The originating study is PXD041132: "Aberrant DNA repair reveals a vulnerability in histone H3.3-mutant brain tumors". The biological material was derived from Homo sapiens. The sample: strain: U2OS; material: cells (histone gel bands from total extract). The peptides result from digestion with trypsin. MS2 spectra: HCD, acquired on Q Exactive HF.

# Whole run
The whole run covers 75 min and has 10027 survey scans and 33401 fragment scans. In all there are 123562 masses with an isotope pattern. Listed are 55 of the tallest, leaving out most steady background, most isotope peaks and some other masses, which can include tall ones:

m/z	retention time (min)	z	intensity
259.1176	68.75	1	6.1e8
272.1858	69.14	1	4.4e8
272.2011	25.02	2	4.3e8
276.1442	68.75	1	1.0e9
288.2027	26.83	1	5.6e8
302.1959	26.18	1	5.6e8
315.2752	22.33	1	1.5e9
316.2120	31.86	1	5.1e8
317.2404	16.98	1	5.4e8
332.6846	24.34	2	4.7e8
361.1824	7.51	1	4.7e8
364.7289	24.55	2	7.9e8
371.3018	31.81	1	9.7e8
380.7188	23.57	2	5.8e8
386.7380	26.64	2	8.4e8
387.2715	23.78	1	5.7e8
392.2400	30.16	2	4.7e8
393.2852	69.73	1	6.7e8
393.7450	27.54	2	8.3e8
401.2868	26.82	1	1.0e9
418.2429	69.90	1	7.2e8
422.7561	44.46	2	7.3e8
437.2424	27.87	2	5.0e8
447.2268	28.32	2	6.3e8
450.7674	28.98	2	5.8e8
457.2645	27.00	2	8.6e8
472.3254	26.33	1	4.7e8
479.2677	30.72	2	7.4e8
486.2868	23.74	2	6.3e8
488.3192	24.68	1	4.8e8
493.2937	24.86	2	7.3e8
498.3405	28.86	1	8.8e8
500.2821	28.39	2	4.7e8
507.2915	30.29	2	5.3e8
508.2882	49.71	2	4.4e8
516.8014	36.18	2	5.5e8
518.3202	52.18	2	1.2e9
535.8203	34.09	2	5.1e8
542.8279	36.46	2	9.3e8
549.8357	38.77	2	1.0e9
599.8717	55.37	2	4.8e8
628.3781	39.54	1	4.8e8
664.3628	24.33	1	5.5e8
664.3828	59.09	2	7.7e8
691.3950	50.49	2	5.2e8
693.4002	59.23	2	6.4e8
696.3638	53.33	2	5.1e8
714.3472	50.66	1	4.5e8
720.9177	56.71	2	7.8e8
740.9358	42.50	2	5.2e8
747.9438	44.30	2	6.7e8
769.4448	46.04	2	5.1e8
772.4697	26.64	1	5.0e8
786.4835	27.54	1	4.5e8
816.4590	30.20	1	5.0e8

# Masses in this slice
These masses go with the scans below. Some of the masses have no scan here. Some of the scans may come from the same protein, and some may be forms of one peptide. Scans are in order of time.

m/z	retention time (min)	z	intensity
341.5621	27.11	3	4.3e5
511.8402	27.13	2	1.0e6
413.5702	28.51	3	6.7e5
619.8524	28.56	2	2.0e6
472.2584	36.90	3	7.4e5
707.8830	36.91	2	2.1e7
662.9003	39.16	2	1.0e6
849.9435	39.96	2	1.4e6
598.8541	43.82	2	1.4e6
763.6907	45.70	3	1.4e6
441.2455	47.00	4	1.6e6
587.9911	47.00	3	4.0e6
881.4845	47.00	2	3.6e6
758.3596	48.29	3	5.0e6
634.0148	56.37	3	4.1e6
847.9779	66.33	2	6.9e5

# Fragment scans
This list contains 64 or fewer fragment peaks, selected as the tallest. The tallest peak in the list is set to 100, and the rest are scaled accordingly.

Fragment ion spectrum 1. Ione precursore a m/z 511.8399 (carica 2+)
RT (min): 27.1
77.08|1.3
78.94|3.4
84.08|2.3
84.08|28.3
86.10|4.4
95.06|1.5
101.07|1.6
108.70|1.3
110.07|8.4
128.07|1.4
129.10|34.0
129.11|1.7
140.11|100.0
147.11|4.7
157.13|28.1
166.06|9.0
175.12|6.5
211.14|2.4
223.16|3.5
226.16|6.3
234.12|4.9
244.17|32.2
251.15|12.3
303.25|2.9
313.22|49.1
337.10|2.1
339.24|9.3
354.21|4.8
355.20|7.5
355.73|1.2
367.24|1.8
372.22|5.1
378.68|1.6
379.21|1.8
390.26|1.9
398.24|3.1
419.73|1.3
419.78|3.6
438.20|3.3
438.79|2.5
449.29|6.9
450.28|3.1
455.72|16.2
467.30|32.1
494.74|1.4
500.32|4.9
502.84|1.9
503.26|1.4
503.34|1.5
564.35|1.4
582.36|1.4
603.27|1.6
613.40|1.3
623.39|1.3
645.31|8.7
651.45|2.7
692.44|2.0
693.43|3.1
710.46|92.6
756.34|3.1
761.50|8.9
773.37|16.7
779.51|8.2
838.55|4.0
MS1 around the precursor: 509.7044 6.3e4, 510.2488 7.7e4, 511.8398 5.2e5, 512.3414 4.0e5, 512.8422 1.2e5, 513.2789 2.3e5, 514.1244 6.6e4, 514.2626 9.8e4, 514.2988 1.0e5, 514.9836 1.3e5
Suggested sequence: K[Propionyl]KPLKQPK (0.90)
Explained peaks:
y1 147.11
y2 244.17
y3 372.22
y4 500.32
y5 613.40
y6 710.46
y6++ 355.73
y7 838.55
y7++ 419.78
b2 313.22
b5 651.45
b6 779.51
b6++ 390.26
b7++ 438.79
y1-H2O 129.10
y2-H2O 226.16
y3-H2O 354.21
y3-NH3 355.20
y6-NH3 693.43
b6-H2O 761.50
a1 157.13
p-H2O++ 502.84
internal PL 211.14
internal KPL 339.24
internal PLKQ 467.30
internal PLKQP 564.35
imm K-NH3 84.08
imm L/I 86.10
imm Q 101.07

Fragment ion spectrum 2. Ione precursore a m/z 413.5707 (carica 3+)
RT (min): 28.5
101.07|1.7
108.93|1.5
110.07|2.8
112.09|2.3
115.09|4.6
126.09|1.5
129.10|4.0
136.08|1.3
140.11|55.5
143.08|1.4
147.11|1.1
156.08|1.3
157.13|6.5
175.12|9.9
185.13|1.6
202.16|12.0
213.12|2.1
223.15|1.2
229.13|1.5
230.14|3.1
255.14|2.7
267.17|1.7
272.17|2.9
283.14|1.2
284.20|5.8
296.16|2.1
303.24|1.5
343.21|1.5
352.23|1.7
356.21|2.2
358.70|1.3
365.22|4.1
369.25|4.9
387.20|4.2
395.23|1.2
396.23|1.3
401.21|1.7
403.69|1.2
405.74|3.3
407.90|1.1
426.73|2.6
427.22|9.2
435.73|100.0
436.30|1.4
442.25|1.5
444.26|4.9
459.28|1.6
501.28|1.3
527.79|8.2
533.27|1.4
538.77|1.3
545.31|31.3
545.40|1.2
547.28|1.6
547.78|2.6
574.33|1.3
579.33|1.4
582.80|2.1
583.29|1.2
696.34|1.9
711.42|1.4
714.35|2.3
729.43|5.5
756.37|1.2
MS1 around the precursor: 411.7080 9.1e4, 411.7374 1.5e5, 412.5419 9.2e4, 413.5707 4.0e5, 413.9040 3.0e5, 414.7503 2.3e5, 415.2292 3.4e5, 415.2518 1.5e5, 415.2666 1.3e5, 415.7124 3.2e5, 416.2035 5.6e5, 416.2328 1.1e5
Suggested sequence: K[Propionyl]K[Propionyl]PGQEGARR (0.85); alternatively anything else (0.15)
Explained peaks:
y1 175.12
y4 459.28
y4++ 230.14
y6++ 358.70
y7++ 387.20
y8++ 435.73
y9++ 527.79
b2 369.25
b2++ 185.13
y4-NH3 442.25
y7-NH3 756.37
y8-H2O++ 426.73
y8-NH3++ 427.22
b2-NH3 352.23
a1 157.13
internal PGQ 283.14
imm Q 101.07
imm R-NH3 112.09

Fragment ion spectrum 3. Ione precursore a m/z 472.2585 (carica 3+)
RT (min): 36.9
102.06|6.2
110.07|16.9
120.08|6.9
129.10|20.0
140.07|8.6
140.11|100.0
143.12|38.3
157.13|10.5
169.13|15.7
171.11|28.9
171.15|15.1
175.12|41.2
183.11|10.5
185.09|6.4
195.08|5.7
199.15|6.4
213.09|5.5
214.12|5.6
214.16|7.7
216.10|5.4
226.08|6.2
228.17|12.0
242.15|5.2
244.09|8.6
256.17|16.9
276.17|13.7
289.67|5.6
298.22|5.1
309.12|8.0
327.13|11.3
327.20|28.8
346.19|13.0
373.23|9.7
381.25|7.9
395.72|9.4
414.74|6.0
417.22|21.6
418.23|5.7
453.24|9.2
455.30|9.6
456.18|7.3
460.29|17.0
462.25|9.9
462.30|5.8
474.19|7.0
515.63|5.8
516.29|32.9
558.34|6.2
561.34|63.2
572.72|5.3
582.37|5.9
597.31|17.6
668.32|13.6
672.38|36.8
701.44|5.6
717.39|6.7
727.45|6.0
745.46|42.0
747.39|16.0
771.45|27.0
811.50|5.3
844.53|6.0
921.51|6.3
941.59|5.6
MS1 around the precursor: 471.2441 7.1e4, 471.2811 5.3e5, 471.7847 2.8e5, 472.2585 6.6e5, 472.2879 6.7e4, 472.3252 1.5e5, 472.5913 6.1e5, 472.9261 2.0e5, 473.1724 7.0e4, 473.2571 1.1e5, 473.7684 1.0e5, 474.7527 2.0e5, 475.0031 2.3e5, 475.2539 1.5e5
Suggested sequence: ETNEPVK[Propionyl]TK[Propionyl]TR (0.90)
Explained peaks:
y1 175.12
y2 276.17
y3 460.29
y4 561.34
y5 745.46
y5++ 373.23
y6 844.53
b4 474.19
y5-H2O 727.45
b2-H2O 213.09
b3-H2O 327.13
b4-H2O 456.18
a1 102.06
internal PVK[Propionyl] 381.25

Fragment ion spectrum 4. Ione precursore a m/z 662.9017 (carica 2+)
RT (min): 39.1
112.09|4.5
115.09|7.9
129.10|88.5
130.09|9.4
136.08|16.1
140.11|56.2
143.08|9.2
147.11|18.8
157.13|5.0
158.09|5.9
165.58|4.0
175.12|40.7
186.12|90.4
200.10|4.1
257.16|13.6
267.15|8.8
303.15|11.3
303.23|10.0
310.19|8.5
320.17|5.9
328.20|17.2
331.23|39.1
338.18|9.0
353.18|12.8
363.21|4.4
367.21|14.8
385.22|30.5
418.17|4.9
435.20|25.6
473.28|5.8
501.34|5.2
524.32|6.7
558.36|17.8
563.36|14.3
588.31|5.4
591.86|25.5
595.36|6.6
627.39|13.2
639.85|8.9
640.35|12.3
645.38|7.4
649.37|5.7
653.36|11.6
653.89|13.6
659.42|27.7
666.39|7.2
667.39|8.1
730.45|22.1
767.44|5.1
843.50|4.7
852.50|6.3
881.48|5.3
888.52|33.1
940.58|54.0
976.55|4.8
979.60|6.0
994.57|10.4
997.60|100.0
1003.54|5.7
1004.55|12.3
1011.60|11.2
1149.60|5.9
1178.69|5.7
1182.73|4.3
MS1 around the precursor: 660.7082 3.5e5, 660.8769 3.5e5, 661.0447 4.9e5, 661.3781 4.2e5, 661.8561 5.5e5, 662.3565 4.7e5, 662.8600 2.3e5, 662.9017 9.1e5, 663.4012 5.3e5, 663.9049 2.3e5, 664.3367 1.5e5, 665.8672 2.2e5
Suggested sequence: AAGKGPLATGGIK[Propionyl]K (0.90)
Explained peaks:
y1 147.11
y2 331.23
y4 501.34
y5 558.36
y7 730.45
y9 940.58
y10 997.60
y11++ 563.36
y12 1182.73
y12++ 591.86
y13++ 627.39
b2 143.08
b3 200.10
b4 328.20
b5 385.22
b7 595.36
b8 666.39
b9 767.44
b11 881.48
b12 994.57
b13 1178.69
y1-H2O 129.10
y1-NH3 130.09
y10-H2O 979.60
b4-H2O 310.19
b5-H2O 367.21
b8-NH3 649.37
a2 115.09
internal GK 186.12
internal AGK 257.16

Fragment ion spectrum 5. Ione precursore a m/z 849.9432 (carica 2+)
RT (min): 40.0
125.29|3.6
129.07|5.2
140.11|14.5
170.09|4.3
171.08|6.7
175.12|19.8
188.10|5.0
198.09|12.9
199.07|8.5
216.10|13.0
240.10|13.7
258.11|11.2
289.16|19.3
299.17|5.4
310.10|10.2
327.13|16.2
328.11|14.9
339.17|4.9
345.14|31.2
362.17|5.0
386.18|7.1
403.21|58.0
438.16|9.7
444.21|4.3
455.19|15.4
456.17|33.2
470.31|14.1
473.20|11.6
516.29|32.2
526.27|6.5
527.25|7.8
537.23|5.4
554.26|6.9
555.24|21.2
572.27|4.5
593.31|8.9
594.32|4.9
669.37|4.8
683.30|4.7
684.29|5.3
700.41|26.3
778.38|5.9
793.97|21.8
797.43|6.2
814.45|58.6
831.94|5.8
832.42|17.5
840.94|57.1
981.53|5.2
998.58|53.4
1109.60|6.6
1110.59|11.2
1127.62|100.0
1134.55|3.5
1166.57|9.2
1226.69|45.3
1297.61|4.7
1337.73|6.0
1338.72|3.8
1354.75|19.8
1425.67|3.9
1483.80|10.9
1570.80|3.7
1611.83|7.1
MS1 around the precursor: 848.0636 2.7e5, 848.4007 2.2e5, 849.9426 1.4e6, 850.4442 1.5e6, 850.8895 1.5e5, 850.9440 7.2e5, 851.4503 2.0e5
Suggested sequence: QSEQVEK[Propionyl]NK[Propionyl]INNR (0.90)
Explained peaks:
y1 175.12
y2 289.16
y3 403.21
y4 516.29
y5 700.41
y6 814.45
y7 998.58
y8 1127.62
y9 1226.69
y10 1354.75
y11 1483.80
b2 216.10
b3 345.14
b4 473.20
b5 572.27
y3-NH3 386.18
y6-NH3 797.43
y8-H2O 1109.60
y8-NH3 1110.59
b2-H2O 198.09
b2-NH3 199.07
b3-H2O 327.13
b3-NH3 328.11
b4-H2O 455.19
b4-NH3 456.17
b5-H2O 554.26
b5-NH3 555.24
b6-H2O 683.30
b6-NH3 684.29
b9-NH3 1166.57
a2 188.10
p-H2O++ 840.94
internal EQ-H2O 240.10
internal EQ 258.11
internal K[Propionyl]N 299.17
internal SEQV 444.21

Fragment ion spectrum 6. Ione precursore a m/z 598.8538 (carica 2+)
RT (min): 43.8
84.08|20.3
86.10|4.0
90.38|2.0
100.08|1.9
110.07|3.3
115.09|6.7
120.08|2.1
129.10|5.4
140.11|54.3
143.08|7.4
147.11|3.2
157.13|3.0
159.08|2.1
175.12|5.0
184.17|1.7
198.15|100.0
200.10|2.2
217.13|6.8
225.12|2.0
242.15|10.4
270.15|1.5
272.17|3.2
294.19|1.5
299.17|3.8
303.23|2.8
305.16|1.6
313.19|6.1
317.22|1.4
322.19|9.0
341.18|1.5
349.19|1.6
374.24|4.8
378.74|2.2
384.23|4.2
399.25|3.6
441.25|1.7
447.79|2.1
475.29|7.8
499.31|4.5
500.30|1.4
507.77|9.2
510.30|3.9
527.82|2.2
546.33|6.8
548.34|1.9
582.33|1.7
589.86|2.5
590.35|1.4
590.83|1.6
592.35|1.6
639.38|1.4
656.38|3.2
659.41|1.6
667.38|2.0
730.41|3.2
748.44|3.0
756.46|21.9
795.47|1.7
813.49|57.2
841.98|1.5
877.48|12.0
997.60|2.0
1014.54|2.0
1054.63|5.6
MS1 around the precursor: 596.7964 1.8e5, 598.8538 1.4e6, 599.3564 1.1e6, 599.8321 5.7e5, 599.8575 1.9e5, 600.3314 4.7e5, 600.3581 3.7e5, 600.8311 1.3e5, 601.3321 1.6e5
Relative to scan 4, the neutral mass is about 128.10 Da lighter. The peaks in common include that scan's b2, b3 and y1. Shifted by that mass, divided by the ion's charge: scan 4's y11++ to 499.31 (y10++ here), y12 to 1054.63 (y11 here), y12++ to 527.82 (y11++ here).
Suggested sequence: AAGK[Propionyl]GPLATGGIK (0.90)
Explained peaks:
y1 147.11
y3 317.22
y4 374.24
y5 475.29
y6 546.33
y7 659.41
y8 756.46
y8++ 378.74
y9 813.49
y10 997.60
y10++ 499.31
y11 1054.63
y11++ 527.82
b2 143.08
b3 200.10
b4 384.23
b5 441.25
y1-H2O 129.10
y9-H2O 795.47
a2 115.09
p-H2O++ 589.86
p-NH3++ 590.35
internal GK[Propionyl]G 299.17
internal AGK[Propionyl] 313.19
imm K-NH3 84.08
imm L/I 86.10

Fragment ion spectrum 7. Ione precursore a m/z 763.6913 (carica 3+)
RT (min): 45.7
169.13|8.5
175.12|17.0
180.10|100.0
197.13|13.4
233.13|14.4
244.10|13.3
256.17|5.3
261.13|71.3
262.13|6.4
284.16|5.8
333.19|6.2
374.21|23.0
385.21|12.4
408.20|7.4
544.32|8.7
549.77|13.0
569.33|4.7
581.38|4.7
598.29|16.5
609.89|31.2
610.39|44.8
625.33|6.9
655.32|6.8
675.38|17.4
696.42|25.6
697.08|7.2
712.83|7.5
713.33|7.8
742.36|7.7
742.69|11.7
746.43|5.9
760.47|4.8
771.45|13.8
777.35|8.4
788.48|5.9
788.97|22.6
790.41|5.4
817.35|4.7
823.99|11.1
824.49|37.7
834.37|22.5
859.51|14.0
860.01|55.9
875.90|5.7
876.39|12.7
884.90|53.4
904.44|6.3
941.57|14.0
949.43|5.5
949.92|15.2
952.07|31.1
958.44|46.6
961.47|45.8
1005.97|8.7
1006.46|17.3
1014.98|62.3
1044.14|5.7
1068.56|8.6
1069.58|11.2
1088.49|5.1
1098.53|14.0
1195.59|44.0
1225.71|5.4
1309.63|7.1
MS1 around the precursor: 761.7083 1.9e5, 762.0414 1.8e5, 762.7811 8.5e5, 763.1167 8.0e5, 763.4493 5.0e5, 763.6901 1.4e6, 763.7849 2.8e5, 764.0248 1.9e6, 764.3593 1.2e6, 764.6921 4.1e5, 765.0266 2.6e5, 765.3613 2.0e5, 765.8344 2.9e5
Suggested sequence: IM[Oxidation]LFTNEDNPHGNDSAK[Propionyl]ASR (0.65); alternatively anything else (0.35)
Explained peaks:
y1 175.12
y3 333.19
y6 675.38
y7 790.41
y8 904.44
y9 961.47
y10 1098.53
y10++ 549.77
y11 1195.59
y11++ 598.29
y12 1309.63
y12++ 655.32
y13++ 712.83
y14++ 777.35
y15++ 834.37
y16++ 884.90
y17++ 958.44
y18++ 1014.98
y19++ 1088.49
b2 261.13
b3 374.21
y16-H2O++ 875.90
y16-NH3++ 876.39
y17-H2O++ 949.43
y17-NH3++ 949.92
y18-H2O++ 1005.97
y18-NH3++ 1006.46
b2-CH4SO 197.13
a2 233.13
p-CH4SO+++ 742.36
internal AK[Propionyl] 256.17
internal M[Oxidation]LF 408.20
y13++ 13C 713.33
p-CH4SO+++ 13C 742.69

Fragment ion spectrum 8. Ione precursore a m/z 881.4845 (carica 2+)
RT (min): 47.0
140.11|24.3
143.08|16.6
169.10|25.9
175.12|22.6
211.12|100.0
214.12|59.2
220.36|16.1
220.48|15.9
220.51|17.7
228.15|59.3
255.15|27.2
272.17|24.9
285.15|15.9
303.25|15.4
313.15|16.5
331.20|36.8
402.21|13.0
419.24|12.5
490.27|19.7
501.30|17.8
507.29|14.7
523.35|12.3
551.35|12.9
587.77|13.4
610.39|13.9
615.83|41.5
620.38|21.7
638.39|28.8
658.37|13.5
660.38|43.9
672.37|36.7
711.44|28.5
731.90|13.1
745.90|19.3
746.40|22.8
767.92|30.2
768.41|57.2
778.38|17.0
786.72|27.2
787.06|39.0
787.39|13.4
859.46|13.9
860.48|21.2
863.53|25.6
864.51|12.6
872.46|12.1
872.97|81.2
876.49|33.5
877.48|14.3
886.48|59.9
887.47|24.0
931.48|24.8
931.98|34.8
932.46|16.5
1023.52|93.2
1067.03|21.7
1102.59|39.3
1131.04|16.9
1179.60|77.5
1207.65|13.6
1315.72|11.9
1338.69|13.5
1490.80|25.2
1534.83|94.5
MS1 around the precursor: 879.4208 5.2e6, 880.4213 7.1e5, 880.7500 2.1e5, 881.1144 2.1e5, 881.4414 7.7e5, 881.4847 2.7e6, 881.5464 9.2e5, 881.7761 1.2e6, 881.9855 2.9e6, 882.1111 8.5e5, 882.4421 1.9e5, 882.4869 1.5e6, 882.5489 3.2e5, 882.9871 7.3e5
Suggested sequence: ARPVMK[Propionyl]HPEQIFPR (0.85); alternatively anything else (0.15)
Explained peaks:
y1 175.12
y2 272.17
y3 419.24
y5 660.38
y7 886.48
y9 1207.65
y10 1338.69
y12 1534.83
y12++ 767.92
b2 228.15
b7 876.49
b9 1102.59
b10++ 615.83
b11++ 672.37
b12 1490.80
b12++ 745.90
y2-NH3 255.15
y3-NH3 402.21
b2-NH3 211.12
b7-NH3 859.46
p-NH3++ 872.97
internal PVMK[Propionyl]HP 746.40

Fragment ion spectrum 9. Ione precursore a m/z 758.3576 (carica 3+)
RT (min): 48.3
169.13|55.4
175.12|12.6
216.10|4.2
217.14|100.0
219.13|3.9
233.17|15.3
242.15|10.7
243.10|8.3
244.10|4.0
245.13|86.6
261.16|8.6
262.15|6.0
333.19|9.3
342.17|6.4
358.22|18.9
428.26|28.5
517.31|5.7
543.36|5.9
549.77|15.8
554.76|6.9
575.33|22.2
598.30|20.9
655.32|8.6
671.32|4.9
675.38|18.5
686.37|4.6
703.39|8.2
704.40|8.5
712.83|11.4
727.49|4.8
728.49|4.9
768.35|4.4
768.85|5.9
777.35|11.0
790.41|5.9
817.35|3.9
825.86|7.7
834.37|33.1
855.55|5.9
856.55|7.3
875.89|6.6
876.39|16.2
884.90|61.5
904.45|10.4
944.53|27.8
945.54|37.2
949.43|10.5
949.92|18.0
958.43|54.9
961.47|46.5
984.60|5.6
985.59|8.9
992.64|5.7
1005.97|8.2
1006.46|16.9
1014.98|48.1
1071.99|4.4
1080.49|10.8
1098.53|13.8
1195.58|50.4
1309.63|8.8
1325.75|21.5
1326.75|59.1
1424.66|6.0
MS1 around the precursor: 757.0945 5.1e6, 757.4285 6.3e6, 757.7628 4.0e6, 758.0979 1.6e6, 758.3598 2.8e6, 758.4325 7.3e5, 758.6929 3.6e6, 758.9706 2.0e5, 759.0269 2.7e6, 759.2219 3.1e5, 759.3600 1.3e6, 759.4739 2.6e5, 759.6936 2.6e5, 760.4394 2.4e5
Suggested sequence: IMLFTNEDNPHGNDSAK[Propionyl]ASR (0.85); alternatively anything else (0.15)
Explained peaks:
y1 175.12
y2 262.15
y3 333.19
y4 517.31
y6 675.38
y7 790.41
y8 904.45
y9 961.47
y10 1098.53
y10++ 549.77
y11 1195.58
y11++ 598.30
y12 1309.63
y12++ 655.32
y13 1424.66
y13++ 712.83
y14++ 777.35
y15++ 834.37
y16++ 884.90
y17++ 958.43
y18++ 1014.98
y19++ 1080.49
b2 245.13
b3 358.22
b18++ 1006.46
y14-H2O++ 768.35
y14-NH3++ 768.85
y15-NH3++ 825.86
y16-H2O++ 875.89
y16-NH3++ 876.39
y17-H2O++ 949.43
y17-NH3++ 949.92
y18-H2O++ 1005.97
y19-NH3++ 1071.99
a2 217.14
internal TN 216.10
internal LF-CO 233.17
internal LF 261.16

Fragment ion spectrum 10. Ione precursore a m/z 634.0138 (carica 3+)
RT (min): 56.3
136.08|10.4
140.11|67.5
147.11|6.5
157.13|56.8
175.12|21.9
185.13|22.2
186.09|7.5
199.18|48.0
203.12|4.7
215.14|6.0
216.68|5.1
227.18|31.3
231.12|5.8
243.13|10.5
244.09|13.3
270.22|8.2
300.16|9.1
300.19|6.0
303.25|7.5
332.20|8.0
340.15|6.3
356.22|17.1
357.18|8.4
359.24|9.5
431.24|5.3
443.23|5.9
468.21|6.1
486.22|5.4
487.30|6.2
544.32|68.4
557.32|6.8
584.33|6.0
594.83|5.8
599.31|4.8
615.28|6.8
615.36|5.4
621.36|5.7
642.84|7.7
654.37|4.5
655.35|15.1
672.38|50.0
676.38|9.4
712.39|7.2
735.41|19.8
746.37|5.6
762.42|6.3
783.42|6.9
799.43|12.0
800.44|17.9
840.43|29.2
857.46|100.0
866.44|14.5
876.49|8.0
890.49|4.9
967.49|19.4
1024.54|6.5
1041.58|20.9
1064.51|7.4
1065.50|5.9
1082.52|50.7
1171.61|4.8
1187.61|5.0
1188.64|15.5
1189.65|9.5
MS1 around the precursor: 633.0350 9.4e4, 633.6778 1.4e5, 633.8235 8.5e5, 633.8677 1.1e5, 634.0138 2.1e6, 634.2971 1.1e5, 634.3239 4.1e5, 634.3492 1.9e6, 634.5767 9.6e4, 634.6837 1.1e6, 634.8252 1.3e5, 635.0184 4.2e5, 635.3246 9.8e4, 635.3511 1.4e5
Suggested sequence: ILELDQFK[Propionyl]GQQGQK[Propionyl]R (0.90)
Explained peaks:
y1 175.12
y3 487.30
y4 544.32
y5 672.38
y6 800.44
y7 857.46
y8 1041.58
y9++ 594.83
b2 227.18
b3 356.22
b5 584.33
b6 712.39
y5-NH3 655.35
y6-NH3 783.42
y7-NH3 840.43
y8-NH3 1024.54
y9-NH3 1171.61
a2 199.18
internal GQ 186.09
internal LE-CO 215.14
internal LE 243.13
internal DQ 244.09
internal FK[Propionyl] 332.20
internal LDQ 357.18
internal ELDQ 486.22

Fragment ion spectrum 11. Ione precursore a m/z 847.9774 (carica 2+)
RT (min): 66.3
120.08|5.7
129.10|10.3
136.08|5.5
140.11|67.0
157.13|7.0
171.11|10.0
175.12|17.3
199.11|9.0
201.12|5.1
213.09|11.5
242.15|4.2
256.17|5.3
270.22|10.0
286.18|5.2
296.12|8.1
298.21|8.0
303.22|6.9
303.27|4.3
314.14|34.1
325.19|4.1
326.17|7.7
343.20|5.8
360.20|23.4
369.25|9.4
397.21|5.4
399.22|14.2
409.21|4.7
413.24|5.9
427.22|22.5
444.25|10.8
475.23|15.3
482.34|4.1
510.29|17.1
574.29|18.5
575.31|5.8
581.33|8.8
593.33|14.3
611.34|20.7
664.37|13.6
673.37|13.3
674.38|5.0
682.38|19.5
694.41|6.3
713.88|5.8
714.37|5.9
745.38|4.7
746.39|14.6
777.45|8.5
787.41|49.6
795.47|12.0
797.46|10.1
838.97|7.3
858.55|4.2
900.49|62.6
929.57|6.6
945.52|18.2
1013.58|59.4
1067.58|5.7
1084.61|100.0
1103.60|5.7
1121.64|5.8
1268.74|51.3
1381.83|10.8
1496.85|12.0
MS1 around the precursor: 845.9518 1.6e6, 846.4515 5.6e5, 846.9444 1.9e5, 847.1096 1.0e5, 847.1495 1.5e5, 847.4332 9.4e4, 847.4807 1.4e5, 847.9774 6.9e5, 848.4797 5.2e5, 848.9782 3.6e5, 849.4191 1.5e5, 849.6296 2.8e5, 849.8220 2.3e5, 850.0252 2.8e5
Suggested sequence: TPDLK[Propionyl]ALLNVVDNAR (0.90)
Explained peaks:
y1 175.12
y3 360.20
y4 475.23
y5 574.29
y6 673.37
y7 787.41
y8 900.49
y9 1013.58
y10 1084.61
y11 1268.74
y12 1381.83
y13 1496.85
y14++ 797.46
b2 199.11
b3 314.14
b4 427.22
b5 611.34
b6 682.38
b7 795.47
b10 1121.64
y10-NH3 1067.58
b3-H2O 296.12
b4-H2O 409.21
b5-H2O 593.33
b6-H2O 664.37
b7-H2O 777.45
a2 171.11
a4 399.22
p-H2O++ 838.97
internal PD 213.09
internal K[Propionyl]A 256.17
internal LK[Propionyl]-CO 270.22
internal LK[Propionyl] 298.21
internal PDL 326.17
internal LK[Propionyl]A 369.25
internal DLK[Propionyl] 413.24
internal LK[Propionyl]AL 482.34
internal PDLK[Propionyl] 510.29
internal PDLK[Propionyl]A 581.33
internal PDLK[Propionyl]AL 694.41

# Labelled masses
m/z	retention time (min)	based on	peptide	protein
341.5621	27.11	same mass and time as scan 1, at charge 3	K[Propionyl]KPLKQPK	TMA7
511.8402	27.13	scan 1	K[Propionyl]KPLKQPK	TMA7
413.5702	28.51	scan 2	K[Propionyl]K[Propionyl]PGQEGARR	MRPS9
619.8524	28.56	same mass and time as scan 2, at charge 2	K[Propionyl]K[Propionyl]PGQEGARR	MRPS9
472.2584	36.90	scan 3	ETNEPVK[Propionyl]TK[Propionyl]TR	XRCC6
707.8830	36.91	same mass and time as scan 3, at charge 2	ETNEPVK[Propionyl]TK[Propionyl]TR	XRCC6
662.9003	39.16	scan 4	AAGKGPLATGGIK[Propionyl]K	TMA7
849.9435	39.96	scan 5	QSEQVEK[Propionyl]NK[Propionyl]INNR	CLTB
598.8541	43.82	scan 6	AAGK[Propionyl]GPLATGGIK	TMA7
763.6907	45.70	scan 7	IM[Oxidation]LFTNEDNPHGNDSAK[Propionyl]ASR (uncertain)	XRCC6, if the peptide is right
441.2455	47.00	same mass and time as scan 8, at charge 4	ARPVMK[Propionyl]HPEQIFPR	MRPS9
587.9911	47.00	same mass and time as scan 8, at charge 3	ARPVMK[Propionyl]HPEQIFPR	MRPS9
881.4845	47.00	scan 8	ARPVMK[Propionyl]HPEQIFPR	MRPS9
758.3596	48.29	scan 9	IMLFTNEDNPHGNDSAK[Propionyl]ASR	XRCC6
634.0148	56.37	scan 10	ILELDQFK[Propionyl]GQQGQK[Propionyl]R	XRCC6
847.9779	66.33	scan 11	TPDLK[Propionyl]ALLNVVDNAR	PLD3

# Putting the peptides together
- Scans 1, 4 and 6: 3 peptides of Translation machinery-associated protein 7 (TMA7, Q9Y2S6). These scans cover residues 9-16 and 47-60 of its 64 residues.
- Scans 2 and 8: 2 peptides of Small ribosomal subunit protein uS9m (MRPS9, P82933). These scans cover residues 121-134 and 380-389 of its 396 residues.
- Scans 3, 9 and 10: 3 peptides of X-ray repair cross-complementing protein 6 (XRCC6, P12956). These scans cover residues 116-130, 166-185 and 291-301 of its 609 residues. Scan 7 may belong here too.